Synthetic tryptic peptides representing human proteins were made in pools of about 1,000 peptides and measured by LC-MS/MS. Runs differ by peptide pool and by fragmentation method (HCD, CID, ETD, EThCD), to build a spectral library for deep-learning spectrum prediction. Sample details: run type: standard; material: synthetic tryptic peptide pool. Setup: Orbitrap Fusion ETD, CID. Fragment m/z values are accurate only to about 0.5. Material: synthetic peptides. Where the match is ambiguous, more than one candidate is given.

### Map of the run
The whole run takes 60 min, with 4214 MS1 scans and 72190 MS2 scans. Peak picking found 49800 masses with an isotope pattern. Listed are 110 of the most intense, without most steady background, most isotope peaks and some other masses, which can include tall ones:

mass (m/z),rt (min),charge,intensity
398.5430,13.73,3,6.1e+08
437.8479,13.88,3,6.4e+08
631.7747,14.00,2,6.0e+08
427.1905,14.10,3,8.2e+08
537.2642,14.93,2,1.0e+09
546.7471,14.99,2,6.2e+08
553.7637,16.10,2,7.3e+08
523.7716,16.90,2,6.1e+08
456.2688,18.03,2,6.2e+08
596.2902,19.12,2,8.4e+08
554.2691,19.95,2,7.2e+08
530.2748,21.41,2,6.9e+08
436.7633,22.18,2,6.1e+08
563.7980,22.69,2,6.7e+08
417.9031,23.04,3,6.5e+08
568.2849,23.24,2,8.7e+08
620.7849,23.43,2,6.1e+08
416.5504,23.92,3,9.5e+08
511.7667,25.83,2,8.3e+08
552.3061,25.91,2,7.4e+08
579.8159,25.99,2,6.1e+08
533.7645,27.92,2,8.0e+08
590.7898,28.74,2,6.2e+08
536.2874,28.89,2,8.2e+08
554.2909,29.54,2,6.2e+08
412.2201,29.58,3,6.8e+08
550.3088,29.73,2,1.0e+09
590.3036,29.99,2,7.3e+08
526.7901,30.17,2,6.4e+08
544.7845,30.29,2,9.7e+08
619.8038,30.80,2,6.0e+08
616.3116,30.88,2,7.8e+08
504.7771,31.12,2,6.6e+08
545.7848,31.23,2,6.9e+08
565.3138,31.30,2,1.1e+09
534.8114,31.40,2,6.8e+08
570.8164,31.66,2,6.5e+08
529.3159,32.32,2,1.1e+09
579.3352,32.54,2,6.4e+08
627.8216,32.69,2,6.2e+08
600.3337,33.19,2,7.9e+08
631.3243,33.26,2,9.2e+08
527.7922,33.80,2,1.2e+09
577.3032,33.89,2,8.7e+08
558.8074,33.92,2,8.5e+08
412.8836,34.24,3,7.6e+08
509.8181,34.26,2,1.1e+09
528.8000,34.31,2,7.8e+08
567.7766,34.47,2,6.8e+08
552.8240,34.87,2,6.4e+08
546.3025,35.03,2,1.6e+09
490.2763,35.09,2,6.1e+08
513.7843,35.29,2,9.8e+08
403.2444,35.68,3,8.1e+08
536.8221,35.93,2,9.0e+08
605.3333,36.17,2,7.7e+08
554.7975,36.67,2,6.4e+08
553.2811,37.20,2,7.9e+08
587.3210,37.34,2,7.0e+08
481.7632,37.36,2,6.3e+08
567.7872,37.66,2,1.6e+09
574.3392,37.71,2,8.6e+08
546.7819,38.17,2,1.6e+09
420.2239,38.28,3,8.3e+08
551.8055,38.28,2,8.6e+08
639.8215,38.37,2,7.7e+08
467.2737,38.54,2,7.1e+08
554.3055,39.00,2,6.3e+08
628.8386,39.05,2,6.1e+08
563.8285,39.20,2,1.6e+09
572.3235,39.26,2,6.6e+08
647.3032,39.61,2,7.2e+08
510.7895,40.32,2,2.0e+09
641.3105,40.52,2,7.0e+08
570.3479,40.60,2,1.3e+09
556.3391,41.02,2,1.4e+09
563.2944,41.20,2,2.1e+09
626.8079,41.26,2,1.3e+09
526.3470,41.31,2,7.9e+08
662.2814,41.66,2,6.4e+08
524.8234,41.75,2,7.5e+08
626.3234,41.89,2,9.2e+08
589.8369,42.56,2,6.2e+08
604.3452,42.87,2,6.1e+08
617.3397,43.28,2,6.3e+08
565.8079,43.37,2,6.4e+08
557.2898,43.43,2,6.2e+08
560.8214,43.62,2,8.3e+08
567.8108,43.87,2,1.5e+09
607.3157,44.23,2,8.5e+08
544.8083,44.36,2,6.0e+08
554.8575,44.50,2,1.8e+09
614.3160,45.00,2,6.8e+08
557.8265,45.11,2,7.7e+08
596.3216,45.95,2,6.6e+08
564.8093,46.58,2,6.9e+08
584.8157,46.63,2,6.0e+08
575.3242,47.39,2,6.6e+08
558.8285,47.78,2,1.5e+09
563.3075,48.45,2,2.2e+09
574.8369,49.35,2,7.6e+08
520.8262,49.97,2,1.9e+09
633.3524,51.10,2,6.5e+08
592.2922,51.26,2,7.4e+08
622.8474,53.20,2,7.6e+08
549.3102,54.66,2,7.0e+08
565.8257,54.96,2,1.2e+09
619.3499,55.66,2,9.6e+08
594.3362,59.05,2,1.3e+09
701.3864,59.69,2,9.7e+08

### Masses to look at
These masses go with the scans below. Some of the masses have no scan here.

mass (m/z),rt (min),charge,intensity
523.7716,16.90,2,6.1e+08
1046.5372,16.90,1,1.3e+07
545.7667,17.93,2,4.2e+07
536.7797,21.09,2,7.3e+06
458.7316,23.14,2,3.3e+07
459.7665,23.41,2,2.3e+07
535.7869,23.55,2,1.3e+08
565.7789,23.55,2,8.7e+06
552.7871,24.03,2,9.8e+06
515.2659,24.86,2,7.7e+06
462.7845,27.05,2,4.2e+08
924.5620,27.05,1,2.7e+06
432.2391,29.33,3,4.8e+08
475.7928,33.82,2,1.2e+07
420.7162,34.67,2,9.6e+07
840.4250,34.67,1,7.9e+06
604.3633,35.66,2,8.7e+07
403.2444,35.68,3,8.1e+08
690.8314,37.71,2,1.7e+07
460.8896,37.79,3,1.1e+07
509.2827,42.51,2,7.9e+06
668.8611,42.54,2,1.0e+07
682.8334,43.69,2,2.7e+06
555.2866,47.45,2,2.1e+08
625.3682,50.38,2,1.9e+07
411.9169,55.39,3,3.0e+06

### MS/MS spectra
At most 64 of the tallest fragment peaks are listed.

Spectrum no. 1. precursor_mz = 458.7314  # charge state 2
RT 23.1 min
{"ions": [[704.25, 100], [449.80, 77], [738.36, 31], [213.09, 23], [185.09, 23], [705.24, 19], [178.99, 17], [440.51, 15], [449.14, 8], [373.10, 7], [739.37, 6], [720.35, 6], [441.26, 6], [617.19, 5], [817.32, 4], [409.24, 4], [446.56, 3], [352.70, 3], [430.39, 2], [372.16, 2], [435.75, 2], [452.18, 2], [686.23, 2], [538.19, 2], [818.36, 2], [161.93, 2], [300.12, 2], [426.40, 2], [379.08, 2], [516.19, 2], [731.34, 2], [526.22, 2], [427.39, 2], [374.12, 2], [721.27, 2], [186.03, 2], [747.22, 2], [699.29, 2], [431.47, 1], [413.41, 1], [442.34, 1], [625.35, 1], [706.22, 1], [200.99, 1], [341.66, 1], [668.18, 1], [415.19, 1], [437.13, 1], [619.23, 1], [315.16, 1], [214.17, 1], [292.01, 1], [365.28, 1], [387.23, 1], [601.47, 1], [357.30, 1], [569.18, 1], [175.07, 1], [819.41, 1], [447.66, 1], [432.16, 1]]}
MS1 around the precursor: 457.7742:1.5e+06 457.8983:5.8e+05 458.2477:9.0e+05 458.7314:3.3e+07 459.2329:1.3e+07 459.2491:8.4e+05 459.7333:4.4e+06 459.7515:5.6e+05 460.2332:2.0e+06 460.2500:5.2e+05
Interpretation: VLSTHSLC[Carbamidomethyl] (confidence 99%)
Matched peaks:
y6	704.25
parent-H2O^2	449.80
b7	738.36
b2	213.09
a2	185.09
y6 isotope	705.24
y1	178.99
a4	373.10
b7 isotope	739.37
b7-H2O	720.35
y5	617.19
y7	817.32
y7^2	409.24
y6^2	352.70
y6-H2O	686.23
b5	538.19
y7 isotope	818.36
y1-NH3	161.93
b7-H2O isotope	721.27

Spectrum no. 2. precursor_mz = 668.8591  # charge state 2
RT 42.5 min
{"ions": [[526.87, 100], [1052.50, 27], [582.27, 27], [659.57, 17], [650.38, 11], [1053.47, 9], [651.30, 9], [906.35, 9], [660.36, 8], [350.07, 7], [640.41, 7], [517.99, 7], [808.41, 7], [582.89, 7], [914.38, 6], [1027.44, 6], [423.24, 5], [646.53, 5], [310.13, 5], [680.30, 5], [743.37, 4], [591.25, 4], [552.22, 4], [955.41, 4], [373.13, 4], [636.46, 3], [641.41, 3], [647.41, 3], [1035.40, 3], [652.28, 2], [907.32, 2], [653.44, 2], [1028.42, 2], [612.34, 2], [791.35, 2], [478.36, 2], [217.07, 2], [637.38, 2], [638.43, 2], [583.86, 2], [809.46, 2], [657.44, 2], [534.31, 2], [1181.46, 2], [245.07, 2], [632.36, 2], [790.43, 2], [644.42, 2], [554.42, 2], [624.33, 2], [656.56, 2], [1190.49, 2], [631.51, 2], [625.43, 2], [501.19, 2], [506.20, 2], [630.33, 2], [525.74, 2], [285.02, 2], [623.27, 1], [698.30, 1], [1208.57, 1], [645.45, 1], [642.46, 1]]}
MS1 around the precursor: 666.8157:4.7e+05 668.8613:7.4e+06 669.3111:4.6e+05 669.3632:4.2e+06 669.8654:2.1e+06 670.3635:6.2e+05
Interpretation: [Acetyl]-LEPFQKELYK (confidence 85%)
Matched peaks:
y8^2	526.87
y8	1052.50
y9-H2O^2	582.27
parent-H2O^2	659.57
y8 isotope	1053.47
y6	808.41
b7	914.38
b8	1027.44
y3	423.24
y2	310.13
y5	680.30
y9^2	591.25
y4	552.22
y7	955.41
y8-NH3	1035.40
b8 isotope	1028.42
y6 isotope	809.46

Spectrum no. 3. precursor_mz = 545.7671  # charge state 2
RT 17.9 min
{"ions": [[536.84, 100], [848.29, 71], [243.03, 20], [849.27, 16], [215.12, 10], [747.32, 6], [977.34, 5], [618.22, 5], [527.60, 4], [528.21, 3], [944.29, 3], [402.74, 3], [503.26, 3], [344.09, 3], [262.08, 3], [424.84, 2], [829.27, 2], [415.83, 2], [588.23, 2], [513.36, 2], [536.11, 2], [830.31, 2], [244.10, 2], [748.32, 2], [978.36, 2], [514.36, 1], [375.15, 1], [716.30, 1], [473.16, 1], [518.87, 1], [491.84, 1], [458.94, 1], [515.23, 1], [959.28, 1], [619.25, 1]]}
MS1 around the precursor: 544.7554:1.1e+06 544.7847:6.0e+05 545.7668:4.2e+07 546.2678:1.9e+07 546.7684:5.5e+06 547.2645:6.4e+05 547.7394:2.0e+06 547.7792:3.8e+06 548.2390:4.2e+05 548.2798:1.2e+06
Interpretation: IETEDQIDK (confidence 99%)
Matched peaks:
parent-H2O^2	536.84
y7	848.29
b2	243.03
y7 isotope	849.27
a2	215.12
y6	747.32
y8	977.34
y5	618.22
b8	944.29
y4	503.26
b3	344.09
y2	262.08
y7^2	424.84
b7	829.27
y6 isotope	748.32
y8 isotope	978.36
y3	375.15
b4	473.16
y5 isotope	619.25

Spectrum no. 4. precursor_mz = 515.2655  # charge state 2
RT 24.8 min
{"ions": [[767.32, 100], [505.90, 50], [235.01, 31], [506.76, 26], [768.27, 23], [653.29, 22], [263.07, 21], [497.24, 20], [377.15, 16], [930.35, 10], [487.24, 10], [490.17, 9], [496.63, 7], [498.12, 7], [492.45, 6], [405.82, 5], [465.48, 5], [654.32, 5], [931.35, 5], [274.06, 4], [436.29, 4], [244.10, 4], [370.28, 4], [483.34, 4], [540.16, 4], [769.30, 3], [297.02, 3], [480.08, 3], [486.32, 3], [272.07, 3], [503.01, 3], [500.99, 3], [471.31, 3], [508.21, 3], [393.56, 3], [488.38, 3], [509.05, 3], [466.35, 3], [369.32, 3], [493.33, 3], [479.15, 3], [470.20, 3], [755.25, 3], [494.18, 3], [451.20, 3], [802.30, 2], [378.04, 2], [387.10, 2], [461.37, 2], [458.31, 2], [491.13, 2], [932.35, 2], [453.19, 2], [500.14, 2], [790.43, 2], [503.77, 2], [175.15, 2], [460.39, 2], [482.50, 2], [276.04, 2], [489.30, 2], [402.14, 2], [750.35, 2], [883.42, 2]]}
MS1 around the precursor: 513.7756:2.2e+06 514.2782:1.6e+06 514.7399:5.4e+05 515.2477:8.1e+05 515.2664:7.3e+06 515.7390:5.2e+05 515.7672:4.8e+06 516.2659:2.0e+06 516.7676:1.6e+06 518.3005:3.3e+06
Interpretation: VYNYITEK (confidence 99%)
Matched peaks:
y6	767.32
parent-H2O^2	505.90
a2	235.01
y6 isotope	768.27
y5 or b5	653.29
b2	263.07
y3 or b3	377.15
y7	930.35
y4	490.17
y7 isotope	931.35
b4	540.16
y4 isotope	491.13
y2	276.04
y6-NH3	750.35
b7	883.42

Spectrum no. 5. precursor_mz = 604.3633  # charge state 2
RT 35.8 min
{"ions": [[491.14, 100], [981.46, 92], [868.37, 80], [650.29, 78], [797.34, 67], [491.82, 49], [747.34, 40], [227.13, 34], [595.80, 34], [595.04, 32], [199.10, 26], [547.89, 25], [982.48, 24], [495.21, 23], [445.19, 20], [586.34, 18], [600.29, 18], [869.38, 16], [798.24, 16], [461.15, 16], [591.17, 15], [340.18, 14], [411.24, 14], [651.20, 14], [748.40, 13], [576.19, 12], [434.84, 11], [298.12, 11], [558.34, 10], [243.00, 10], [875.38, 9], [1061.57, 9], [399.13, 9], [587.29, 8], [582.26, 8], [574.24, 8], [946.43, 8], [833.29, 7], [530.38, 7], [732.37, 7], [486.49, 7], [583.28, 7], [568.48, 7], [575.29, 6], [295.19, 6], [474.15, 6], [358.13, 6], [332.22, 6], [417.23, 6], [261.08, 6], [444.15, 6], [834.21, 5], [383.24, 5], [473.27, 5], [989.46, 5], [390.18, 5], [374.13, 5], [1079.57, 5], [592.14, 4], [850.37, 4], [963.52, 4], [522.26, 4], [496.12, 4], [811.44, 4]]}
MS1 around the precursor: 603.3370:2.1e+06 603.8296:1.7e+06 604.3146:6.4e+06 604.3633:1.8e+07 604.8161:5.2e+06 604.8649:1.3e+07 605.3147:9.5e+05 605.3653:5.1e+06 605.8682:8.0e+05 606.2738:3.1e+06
Interpretation: IIIAFPRSYK (confidence 99%)
Matched peaks:
y8^2	491.14
y8	981.46
y7	868.37
y5	650.29
y6	797.34
b2	227.13
parent-H2O^2	595.04
a2	199.10
y9^2	547.89
y8 isotope	982.48
y7 isotope	869.38
y6 isotope	798.24
b3	340.18
b4	411.24
y5 isotope	651.20
y7^2	434.84
b5	558.34
b9	1061.57
y6^2	399.13
a5	530.38
a4	383.24
y6-H2O^2	390.18
y7-H2O	850.37
y8-H2O	963.52
b7	811.44

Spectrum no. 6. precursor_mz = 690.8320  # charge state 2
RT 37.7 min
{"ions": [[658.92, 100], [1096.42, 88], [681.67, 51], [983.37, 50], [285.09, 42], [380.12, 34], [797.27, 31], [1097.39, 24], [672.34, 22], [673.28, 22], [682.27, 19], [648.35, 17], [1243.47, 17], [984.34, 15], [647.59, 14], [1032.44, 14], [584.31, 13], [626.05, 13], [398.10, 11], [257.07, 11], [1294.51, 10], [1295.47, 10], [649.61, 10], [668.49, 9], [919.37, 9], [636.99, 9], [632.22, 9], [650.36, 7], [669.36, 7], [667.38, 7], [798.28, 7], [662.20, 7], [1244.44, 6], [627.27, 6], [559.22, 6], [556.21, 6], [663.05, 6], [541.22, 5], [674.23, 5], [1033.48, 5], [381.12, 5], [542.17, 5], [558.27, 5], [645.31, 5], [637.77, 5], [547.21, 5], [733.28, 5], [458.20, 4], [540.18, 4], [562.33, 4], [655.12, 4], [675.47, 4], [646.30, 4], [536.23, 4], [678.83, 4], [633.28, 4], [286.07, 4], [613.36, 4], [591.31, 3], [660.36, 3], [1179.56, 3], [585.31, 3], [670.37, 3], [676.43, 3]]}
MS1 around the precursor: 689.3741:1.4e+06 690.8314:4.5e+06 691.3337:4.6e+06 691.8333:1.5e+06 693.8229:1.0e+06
Interpretation: HFLWTC[Carbamidomethyl]LM[Oxidation]TR (confidence 99%)
Matched peaks:
y8	1096.42
parent-H2O^2	681.67
y7	983.37
b2	285.09
b3-H2O	380.12
y6	797.27
y8 isotope	1097.39
y9	1243.47
y7 isotope	984.34
b4	584.31
b3	398.10
a2	257.07
b5-H2O	667.38
y6 isotope	798.28
y9 isotope	1244.44
a4	556.21
y4	536.23
b4 isotope	585.31

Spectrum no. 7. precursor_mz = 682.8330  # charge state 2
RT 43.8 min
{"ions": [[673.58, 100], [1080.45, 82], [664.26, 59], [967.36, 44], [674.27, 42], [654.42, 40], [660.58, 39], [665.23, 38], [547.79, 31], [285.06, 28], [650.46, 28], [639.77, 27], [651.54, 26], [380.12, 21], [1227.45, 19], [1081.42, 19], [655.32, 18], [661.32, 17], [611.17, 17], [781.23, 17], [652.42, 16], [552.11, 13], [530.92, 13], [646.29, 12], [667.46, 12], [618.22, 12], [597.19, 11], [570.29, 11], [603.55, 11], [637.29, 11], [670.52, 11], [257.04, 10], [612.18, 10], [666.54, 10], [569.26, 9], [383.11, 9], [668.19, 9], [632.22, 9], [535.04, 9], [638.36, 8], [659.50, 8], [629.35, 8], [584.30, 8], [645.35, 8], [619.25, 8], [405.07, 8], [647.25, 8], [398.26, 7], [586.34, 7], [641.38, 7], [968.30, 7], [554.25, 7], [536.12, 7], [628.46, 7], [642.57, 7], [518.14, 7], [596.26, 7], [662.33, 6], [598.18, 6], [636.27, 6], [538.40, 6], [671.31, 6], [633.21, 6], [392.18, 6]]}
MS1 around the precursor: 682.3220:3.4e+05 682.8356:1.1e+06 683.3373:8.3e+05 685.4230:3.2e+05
Compared with scan 6, the neutral mass is about 16.00 Da lighter. Recurring here: scan 6's b2, b3 and b4. Moved by the same mass: that scan's y6 to 781.23, y7 to 967.36, y8 to 1080.45, y9 to 1227.45.
Interpretation: HFLWTC[Carbamidomethyl]LMTR (confidence 99%)
Matched peaks:
parent-H2O^2	673.58
y8	1080.45
y7	967.36
b2	285.06
b3-H2O	380.12
y9	1227.45
y8 isotope	1081.42
y6	781.23
a2	257.04
b4	584.30
b3	398.26
y7 isotope	968.30

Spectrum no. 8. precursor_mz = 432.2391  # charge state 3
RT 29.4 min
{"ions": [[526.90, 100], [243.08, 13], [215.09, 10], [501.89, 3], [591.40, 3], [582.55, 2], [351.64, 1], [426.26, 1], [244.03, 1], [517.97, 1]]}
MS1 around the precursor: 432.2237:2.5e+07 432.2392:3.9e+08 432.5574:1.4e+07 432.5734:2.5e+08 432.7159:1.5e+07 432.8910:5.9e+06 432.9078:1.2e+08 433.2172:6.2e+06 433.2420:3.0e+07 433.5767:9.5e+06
Interpretation: LEPFQKELYK (confidence 60%)
Matched peaks:
y8^2	526.90
b2	243.08
a2	215.09
y9^2	591.40
y9-H2O^2	582.55

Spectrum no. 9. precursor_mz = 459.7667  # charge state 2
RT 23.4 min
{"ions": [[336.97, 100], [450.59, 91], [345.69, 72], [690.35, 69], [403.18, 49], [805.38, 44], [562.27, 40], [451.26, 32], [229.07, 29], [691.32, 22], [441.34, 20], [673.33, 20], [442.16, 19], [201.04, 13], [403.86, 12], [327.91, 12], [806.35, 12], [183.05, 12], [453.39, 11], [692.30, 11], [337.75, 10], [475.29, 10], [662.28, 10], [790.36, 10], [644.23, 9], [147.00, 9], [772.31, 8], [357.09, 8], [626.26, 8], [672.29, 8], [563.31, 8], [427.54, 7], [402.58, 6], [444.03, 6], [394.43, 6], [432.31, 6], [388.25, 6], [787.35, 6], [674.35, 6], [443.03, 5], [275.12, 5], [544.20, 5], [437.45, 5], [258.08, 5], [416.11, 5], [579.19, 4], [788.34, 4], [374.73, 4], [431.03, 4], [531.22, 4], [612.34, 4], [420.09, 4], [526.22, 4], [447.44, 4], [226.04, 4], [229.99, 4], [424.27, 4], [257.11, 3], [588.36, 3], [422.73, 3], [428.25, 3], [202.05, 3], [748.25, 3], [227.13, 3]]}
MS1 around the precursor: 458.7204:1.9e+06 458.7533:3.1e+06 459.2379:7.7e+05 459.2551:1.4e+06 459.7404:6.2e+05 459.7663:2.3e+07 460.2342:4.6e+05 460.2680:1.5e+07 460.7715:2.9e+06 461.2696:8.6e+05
Interpretation: IDQSSLKK (confidence 99%)
Matched peaks:
parent-H2O^2	450.59
y6^2	345.69
y6	690.35
y7^2	403.18
y7	805.38
y5	562.27
b2	229.07
y6 isotope	691.32
y6-NH3	673.33
a2	201.04
y7 isotope	806.35
y4	475.29
b6	644.23
y1	147.00
b7	772.31
b3	357.09
b6-H2O	626.26
y6-H2O	672.29
y5 isotope	563.31
y3	388.25
y7-H2O	787.35
y6-NH3 isotope	674.35
y2	275.12
y5-H2O	544.20
y2-NH3	258.08
a4	416.11
b5	531.22
y2-H2O	257.11

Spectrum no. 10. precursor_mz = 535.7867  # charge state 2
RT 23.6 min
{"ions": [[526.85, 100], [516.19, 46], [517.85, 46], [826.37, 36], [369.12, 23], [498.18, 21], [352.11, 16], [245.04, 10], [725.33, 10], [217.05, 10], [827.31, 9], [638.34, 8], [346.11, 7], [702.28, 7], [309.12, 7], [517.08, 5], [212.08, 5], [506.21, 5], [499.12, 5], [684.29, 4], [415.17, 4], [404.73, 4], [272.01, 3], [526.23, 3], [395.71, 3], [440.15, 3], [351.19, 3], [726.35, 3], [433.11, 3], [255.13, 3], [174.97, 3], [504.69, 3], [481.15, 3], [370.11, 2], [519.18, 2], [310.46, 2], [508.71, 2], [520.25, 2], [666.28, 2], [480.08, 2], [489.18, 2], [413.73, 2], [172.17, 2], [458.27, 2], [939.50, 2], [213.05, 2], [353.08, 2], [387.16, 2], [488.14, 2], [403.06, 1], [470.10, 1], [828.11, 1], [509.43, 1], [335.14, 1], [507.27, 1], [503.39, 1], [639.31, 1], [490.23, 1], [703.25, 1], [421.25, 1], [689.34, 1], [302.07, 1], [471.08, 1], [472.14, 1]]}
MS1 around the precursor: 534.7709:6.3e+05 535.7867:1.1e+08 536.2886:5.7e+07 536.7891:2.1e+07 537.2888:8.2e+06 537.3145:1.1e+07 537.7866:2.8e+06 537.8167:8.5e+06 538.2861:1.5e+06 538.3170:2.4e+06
Interpretation: MLTSTPAPPR (confidence 99%)
Matched peaks:
parent-H2O^2	526.85
b5-H2O	516.19
y8	826.37
y3	369.12
y3-NH3	352.11
b2	245.04
y7	725.33
a2	217.05
y8 isotope	827.31
y6	638.34
b3	346.11
b7	702.28
b5-H2O isotope	517.08
a5	506.21
b7-H2O	684.29
b4-H2O	415.17
y2	272.01
y4	440.15
y3-H2O	351.19
y7 isotope	726.35
b4	433.11
y2-NH3	255.13
y1	174.97
y3 isotope	370.11
y8^2	413.73
y3-NH3 isotope	353.08
y6 isotope	639.31
b7 isotope	703.25

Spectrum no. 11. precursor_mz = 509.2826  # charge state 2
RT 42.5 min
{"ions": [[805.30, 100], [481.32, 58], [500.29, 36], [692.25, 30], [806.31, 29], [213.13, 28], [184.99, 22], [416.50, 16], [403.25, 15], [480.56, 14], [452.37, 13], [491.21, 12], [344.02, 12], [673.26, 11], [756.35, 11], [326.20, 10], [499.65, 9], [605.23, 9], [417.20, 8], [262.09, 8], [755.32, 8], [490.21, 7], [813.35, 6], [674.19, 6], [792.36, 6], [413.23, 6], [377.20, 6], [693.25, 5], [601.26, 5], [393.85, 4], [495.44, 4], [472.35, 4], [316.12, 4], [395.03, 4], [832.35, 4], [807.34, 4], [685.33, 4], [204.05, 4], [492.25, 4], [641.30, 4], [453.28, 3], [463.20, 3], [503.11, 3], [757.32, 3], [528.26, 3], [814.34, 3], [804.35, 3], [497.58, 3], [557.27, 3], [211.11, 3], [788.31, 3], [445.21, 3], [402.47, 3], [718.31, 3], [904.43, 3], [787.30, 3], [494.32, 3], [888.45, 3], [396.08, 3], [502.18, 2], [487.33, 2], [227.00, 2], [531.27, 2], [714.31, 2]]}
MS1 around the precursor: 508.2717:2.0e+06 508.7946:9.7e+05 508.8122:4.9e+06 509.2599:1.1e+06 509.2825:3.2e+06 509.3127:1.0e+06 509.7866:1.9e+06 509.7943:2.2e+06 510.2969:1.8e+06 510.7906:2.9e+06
Interpretation: LVLSDIDSR (confidence 99%)
Matched peaks:
y7	805.30
parent-H2O^2	500.29
y6	692.25
y7 isotope	806.31
b2	213.13
a2	184.99
y7^2	403.25
b7	756.35
b3	326.20
y5	605.23
y2	262.09
y4	490.21
b4	413.23
y3	377.20
y6 isotope	693.25
b6	641.30
b7 isotope	757.32
b5	528.26
y7-NH3	788.31
y8	904.43
y7-H2O	787.30

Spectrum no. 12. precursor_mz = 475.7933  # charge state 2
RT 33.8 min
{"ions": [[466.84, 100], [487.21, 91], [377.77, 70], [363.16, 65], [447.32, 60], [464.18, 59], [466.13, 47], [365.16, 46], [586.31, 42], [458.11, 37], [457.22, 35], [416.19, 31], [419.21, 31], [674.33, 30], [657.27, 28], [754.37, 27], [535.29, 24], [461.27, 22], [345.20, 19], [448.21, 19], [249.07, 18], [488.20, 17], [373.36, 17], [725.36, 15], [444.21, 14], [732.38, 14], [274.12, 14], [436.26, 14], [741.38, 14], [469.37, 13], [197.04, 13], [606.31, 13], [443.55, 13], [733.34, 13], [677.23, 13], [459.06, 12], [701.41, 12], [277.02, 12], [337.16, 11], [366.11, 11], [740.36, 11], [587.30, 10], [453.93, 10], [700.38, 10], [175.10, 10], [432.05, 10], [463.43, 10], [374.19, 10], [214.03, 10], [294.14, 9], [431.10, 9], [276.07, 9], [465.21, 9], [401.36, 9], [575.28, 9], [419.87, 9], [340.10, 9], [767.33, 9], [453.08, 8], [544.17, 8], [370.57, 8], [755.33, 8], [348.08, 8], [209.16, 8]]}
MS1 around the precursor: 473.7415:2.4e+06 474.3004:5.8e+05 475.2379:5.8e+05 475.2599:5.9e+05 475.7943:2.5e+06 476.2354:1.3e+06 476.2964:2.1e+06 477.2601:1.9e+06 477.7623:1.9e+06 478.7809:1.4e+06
Interpretation: [Delta:H(2)C(2)]-LGPAVAAAVR (confidence 80%)
Matched peaks:
parent-H2O^2	466.84
y5	487.21
y8^2	377.77
b5	464.18
b4	365.16
y6	586.31
y4	416.19
y7	657.27
y8	754.37
b6	535.29
y3	345.20
y5 isotope	488.20
y2	274.12
b2	197.04
b7	606.31
b8	677.23
a4	337.16
b4 isotope	366.11
y6 isotope	587.30
y1	175.10
b3	294.14
b3-H2O	276.07
b5 isotope	465.21
y8 isotope	755.33

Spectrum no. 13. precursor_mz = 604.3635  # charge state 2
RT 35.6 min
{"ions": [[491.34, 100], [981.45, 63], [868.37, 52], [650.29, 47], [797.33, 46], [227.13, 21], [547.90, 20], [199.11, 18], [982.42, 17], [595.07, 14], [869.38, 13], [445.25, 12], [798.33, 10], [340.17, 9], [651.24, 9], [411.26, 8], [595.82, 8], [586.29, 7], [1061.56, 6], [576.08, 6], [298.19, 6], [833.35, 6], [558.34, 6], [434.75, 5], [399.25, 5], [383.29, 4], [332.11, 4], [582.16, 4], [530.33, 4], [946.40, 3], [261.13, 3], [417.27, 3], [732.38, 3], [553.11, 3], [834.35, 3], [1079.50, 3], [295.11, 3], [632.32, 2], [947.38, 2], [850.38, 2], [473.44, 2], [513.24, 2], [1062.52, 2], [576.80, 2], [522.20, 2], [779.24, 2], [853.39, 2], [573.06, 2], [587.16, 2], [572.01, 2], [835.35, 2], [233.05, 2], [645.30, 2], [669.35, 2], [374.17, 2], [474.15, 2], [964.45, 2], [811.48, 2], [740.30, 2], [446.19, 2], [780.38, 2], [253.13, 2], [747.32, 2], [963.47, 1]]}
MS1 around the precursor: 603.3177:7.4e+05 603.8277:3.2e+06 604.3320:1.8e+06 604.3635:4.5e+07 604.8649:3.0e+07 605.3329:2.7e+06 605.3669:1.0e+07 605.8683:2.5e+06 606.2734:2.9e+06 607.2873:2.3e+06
Same precursor as scan 5 and at about the same time. Recurring here: scan 5's y5, y6, y6^2, y7, y7^2, y8, y8^2 and y9^2.
Interpretation: IIIAFPRSYK (confidence 99%)
Matched peaks:
y8^2	491.34
y8	981.45
y7	868.37
y5	650.29
y6	797.33
b2	227.13
y9^2	547.90
a2	199.11
y8 isotope	982.42
parent-H2O^2	595.07
y7 isotope	869.38
y6 isotope	798.33
b3	340.17
y5 isotope	651.24
b4	411.26
b9	1061.56
b5	558.34
y7^2	434.75
y6^2	399.25
a4	383.29
a5	530.33
y4	553.11
y5-H2O	632.32
y7-H2O	850.38
b9 isotope	1062.52
b7	811.48
y8-H2O	963.47

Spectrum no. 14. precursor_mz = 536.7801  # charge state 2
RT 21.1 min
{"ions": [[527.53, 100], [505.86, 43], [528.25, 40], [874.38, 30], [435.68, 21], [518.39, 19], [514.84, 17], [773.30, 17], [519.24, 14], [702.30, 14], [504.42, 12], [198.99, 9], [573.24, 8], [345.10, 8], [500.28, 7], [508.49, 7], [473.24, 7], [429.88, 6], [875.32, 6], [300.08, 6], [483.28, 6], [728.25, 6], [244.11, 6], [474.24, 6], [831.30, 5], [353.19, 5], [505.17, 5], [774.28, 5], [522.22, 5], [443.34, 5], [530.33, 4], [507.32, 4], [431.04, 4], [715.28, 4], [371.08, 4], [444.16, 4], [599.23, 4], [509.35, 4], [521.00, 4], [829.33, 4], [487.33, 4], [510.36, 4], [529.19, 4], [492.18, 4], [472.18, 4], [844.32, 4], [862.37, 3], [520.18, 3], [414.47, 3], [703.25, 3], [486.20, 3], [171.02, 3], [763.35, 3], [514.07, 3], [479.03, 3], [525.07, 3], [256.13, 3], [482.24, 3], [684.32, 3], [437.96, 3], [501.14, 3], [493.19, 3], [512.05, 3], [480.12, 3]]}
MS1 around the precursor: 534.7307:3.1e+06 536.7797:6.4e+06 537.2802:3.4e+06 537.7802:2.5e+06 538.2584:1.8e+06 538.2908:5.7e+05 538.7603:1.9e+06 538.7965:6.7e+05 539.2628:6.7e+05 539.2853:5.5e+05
Interpretation: [Delta:H(2)C(2)]-TATAEVETPK (confidence 80%)
Matched peaks:
parent-H2O^2	527.53
y8	874.38
y7	773.30
y6	702.30
b2	198.99
y5	573.24
y3	345.10
b5	500.28
y8 isotope	875.32
b3	300.08
b7	728.25
y2	244.11
y4	474.24
b4-H2O	353.19
y7 isotope	774.28
b4	371.08
b6	599.23
b8	829.33
a5	472.18
y6 isotope	703.25
a2	171.02
b5-H2O	482.24
y6-H2O	684.32
b5 isotope	501.14

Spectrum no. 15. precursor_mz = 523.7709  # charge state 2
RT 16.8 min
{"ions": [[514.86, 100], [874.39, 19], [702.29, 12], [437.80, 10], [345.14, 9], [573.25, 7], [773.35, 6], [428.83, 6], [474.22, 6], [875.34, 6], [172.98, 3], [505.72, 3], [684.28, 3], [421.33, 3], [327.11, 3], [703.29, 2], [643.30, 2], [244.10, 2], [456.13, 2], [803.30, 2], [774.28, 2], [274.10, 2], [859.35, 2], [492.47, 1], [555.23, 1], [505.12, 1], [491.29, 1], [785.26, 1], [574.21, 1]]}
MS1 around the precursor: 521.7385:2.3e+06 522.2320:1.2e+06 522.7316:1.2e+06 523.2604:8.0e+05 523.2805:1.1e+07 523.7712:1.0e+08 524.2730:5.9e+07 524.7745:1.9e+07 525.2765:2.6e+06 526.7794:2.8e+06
Interpretation: TATAEVETPK (confidence 99%)
Matched peaks:
parent-H2O^2	514.86
y8	874.39
y6 or b7	702.29
y8^2	437.80
b4 or y3	345.14
y7	773.35
y8-H2O^2	428.83
y8 isotope	875.34
b2	172.98
y2	244.10
b8	803.30
y7 isotope	774.28
b3	274.10
b8-H2O	785.26

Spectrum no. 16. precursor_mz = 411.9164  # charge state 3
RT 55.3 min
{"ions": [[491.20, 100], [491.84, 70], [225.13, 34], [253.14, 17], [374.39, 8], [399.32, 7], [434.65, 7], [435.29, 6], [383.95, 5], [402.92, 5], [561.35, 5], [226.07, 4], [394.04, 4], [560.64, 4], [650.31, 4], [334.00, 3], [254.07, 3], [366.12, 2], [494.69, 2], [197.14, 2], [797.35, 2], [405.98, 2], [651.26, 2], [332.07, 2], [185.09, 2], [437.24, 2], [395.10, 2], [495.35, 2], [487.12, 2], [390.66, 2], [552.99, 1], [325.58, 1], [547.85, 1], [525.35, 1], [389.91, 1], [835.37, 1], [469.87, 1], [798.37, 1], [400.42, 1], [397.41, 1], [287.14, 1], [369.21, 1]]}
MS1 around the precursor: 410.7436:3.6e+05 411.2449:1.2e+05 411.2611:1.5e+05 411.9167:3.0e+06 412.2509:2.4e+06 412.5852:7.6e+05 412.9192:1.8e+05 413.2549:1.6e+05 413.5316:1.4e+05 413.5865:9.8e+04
Against scan 13, the neutral mass is about 26.01 Da heavier. Recurring here: scan 13's y5, y6, y6^2, y7^2 and y8^2. Moved by the same mass: that scan's b2 to 253.14, b3 to 366.12.
Interpretation: [Delta:H(2)C(2)]-IIIAFPRSYK (confidence 75%)
Matched peaks:
y8^2	491.20
a2	225.13
b2	253.14
y6^2	399.32
y7^2	434.65
y5	650.31
b3	366.12
y6	797.35
parent-H2O^3	405.98
y5 isotope	651.26
y6 isotope	798.37

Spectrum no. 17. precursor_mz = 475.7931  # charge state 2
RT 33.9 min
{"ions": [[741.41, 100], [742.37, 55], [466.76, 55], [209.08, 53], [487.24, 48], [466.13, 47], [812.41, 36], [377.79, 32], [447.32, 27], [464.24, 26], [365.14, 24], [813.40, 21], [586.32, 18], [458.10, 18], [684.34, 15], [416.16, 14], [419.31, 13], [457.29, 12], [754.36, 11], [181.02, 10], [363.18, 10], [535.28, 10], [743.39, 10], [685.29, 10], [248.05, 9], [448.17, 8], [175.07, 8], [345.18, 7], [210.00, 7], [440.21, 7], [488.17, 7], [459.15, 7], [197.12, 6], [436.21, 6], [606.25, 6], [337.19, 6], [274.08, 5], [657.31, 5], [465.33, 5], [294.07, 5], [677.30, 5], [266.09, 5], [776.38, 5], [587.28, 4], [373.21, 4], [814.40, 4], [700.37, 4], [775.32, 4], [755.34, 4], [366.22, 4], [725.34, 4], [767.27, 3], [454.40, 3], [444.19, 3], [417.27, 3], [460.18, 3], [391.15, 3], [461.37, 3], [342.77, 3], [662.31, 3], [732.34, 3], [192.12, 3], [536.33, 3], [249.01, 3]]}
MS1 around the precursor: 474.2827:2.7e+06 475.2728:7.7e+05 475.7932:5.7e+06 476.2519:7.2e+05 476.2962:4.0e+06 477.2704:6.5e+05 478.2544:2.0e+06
Interpretation: [Delta:H(2)C(2)]-LGPAVAAAVR (confidence 55%)
Matched peaks:
parent-H2O^2	466.76
y5	487.24
y8^2	377.79
b5	464.24
b4	365.14
y6	586.32
y4	416.16
y8	754.36
b6	535.28
y1	175.07
y3	345.18
y5 isotope	488.17
b2	197.12
a5	436.21
b7	606.25
a4	337.19
y2	274.08
y7	657.31
b5 isotope	465.33
b3	294.07
b8	677.30
a3	266.09
b9	776.38
y6 isotope	587.28
y8 isotope	755.34
b4 isotope	366.22
y4 isotope	417.27
b6 isotope	536.33

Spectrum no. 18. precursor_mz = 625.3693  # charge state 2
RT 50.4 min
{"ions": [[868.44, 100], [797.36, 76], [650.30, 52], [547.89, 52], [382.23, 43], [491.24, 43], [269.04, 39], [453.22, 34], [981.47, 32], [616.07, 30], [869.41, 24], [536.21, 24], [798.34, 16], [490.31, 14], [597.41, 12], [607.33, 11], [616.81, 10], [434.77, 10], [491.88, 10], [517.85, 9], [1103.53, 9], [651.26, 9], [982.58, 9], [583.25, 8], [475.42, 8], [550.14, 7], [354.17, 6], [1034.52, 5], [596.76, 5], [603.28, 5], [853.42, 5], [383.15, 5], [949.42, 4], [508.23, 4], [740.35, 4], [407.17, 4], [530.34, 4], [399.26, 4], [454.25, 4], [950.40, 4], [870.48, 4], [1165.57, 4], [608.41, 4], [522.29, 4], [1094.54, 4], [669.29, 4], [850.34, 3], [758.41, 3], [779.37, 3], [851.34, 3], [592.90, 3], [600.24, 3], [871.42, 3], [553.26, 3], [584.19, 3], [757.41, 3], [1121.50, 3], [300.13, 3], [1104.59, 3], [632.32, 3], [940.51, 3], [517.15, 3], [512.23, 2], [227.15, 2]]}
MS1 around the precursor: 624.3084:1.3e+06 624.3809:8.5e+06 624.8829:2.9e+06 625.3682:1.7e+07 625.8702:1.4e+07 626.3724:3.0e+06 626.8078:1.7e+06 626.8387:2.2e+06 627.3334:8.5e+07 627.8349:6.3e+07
Relative to scan 13, this peptide measures about 42.01 Da heavier. Shared peaks include that scan's y5, y6, y6^2, y7, y7^2, y8, y8^2 and y9^2. Moved by the same mass: that scan's b2 to 269.04, b3 to 382.23, b4 to 453.22, b5 to 600.24, b7 to 853.42.
Interpretation: [Acetyl]-IIIAFPRSYK (confidence 85%)
Matched peaks:
y7	868.44
y6	797.36
y5	650.30
y9^2	547.89
b3	382.23
y8^2	491.24
b2	269.04
b4	453.22
y8	981.47
parent-H2O^2	616.07
y7 isotope	869.41
y4-NH3	536.21
y6 isotope	798.34
y7^2	434.77
b9	1103.53
y5 isotope	651.26
y8 isotope	982.58
b5-NH3	583.25
a3	354.17
b7	853.42
b3 isotope	383.15
y6^2	399.26
b4 isotope	454.25
y9	1094.54
y7-H2O	850.34
y6-H2O	779.37
b5	600.24
y4	553.26
b5-NH3 isotope	584.19
b9 isotope	1104.59
y5-H2O	632.32
b8	940.51

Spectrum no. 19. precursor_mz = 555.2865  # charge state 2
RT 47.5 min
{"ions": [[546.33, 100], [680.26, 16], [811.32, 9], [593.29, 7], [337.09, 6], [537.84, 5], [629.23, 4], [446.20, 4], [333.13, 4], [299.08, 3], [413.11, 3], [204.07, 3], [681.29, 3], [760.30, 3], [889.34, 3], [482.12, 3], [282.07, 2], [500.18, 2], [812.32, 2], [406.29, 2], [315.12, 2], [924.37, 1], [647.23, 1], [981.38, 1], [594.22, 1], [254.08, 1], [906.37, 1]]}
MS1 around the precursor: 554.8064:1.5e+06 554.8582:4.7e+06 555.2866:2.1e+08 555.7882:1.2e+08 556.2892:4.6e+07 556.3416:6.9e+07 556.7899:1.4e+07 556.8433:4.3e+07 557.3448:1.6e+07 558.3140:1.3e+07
Interpretation: QGIMSFLEGK (confidence 99%)
Matched peaks:
parent-H2O^2	546.33
y6	680.26
y7	811.32
y5	593.29
y4	446.20
y3	333.13
b3	299.08
b4-NH3	413.11
y2	204.07
y6 isotope	681.29
b7-NH3	760.30
b8-NH3	889.34
b3-NH3	282.07
b5-NH3	500.18
y7 isotope	812.32
y3-H2O	315.12
b6-NH3	647.23
y5 isotope	594.22

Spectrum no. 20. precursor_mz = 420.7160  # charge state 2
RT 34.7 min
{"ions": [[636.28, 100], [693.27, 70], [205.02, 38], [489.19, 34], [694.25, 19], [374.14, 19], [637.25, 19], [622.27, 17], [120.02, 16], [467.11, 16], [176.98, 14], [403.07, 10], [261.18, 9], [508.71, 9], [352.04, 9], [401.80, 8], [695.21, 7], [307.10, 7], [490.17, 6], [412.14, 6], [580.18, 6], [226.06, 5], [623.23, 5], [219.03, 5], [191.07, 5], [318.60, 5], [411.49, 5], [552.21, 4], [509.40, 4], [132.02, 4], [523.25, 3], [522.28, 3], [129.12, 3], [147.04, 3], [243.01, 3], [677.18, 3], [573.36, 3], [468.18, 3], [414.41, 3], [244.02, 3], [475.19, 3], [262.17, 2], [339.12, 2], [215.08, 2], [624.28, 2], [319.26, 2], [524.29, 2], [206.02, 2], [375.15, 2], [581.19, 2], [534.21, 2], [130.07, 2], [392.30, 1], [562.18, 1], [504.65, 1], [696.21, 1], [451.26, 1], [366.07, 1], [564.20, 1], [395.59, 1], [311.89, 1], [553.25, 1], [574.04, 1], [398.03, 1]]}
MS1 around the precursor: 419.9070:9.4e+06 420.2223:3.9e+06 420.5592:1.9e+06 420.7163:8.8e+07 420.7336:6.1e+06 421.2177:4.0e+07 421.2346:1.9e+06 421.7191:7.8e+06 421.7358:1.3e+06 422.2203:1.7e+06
Interpretation: FGFDINK (confidence 99%)
Matched peaks:
y5	636.28
y6	693.27
b2	205.02
y4	489.19
y3	374.14
y5 isotope	637.25
b4	467.11
a2	176.98
y2	261.18
b3	352.04
y4 isotope	490.17
b5	580.18
y5^2	318.60
a5	552.21
y1-H2O	129.12
y1	147.04
y2-H2O	243.01
b6-NH3	677.18
b4 isotope	468.18
y3 isotope	375.15
b5 isotope	581.19

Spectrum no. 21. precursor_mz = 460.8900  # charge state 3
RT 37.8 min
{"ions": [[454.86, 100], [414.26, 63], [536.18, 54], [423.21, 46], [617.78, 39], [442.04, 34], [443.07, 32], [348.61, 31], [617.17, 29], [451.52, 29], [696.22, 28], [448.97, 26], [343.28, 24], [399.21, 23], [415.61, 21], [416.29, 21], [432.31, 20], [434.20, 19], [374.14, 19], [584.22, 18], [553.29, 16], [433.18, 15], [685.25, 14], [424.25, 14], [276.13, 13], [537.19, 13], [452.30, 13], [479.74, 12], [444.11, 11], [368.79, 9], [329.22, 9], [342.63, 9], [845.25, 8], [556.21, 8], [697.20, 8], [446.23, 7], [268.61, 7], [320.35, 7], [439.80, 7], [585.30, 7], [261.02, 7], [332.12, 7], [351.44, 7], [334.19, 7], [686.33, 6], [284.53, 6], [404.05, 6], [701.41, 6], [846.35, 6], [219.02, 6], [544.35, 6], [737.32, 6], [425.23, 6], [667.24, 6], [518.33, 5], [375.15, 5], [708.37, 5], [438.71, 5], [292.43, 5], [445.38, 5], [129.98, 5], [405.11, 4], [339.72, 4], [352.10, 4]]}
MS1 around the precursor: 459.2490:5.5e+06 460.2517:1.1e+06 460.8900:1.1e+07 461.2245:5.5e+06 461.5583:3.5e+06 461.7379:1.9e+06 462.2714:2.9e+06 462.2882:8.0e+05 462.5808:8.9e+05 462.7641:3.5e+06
Interpretation: HFLWTC[Carbamidomethyl]LM[Oxidation]TR (confidence 99%)
Matched peaks:
parent-H2O^3	454.86
b6-H2O^2	414.26
y4	536.18
y3 or b6^2	423.21
y5^2	348.61
y5	696.22
b5^2	343.28
y6^2	399.21
b4	584.22
b8^2	553.29
b5	685.25
y2	276.13
y4 isotope	537.19
b7^2	479.74
b6	845.25
a4	556.21
y5 isotope	697.20
y4^2	268.61
b4 isotope	585.30
b5 isotope	686.33
b5-H2O	667.24

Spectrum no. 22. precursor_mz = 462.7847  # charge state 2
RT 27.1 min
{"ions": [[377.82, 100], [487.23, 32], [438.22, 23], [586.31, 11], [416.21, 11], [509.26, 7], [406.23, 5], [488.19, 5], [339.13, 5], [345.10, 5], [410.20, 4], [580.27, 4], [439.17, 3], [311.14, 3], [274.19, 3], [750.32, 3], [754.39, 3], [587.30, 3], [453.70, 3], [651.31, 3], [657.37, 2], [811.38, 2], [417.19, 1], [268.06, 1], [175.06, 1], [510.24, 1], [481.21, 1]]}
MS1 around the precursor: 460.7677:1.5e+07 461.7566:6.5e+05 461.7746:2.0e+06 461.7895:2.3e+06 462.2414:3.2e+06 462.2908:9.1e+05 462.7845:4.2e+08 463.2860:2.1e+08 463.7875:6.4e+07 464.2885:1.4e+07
Interpretation: LGPAVAAAVR (confidence 99%)
Matched peaks:
y8^2	377.82
y5	487.23
b5	438.22
y6	586.31
y4	416.21
b6	509.26
y9^2	406.23
y5 isotope	488.19
b4	339.13
y3	345.10
a5	410.20
b7	580.27
b5 isotope	439.17
a4	311.14
y2	274.19
b9	750.32
y8	754.39
y6 isotope	587.30
parent-H2O^2	453.70
b8	651.31
y7	657.37
y9	811.38
y4 isotope	417.19
b3	268.06
y1	175.06
b6 isotope	510.24

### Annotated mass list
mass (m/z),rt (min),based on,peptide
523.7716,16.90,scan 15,TATAEVETPK
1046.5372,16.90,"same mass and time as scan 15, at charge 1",TATAEVETPK
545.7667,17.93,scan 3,IETEDQIDK
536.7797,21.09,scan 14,[Delta:H(2)C(2)]-TATAEVETPK (uncertain)
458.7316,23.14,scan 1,VLSTHSLC[Carbamidomethyl]
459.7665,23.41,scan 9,IDQSSLKK
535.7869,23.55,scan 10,MLTSTPAPPR
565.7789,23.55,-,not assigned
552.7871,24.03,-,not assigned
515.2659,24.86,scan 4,VYNYITEK
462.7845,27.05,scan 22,LGPAVAAAVR
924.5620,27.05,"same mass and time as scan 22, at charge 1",LGPAVAAAVR
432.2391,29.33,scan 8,LEPFQKELYK (uncertain)
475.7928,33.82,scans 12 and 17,[Delta:H(2)C(2)]-LGPAVAAAVR (uncertain)
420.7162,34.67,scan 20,FGFDINK
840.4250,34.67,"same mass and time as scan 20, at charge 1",FGFDINK
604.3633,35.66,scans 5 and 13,IIIAFPRSYK
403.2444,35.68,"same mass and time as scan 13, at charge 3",IIIAFPRSYK
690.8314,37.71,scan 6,HFLWTC[Carbamidomethyl]LM[Oxidation]TR
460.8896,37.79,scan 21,HFLWTC[Carbamidomethyl]LM[Oxidation]TR
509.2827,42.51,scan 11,LVLSDIDSR
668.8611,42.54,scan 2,[Acetyl]-LEPFQKELYK
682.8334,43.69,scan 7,HFLWTC[Carbamidomethyl]LMTR
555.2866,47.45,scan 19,QGIMSFLEGK
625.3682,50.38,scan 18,[Acetyl]-IIIAFPRSYK
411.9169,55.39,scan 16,[Delta:H(2)C(2)]-IIIAFPRSYK (uncertain)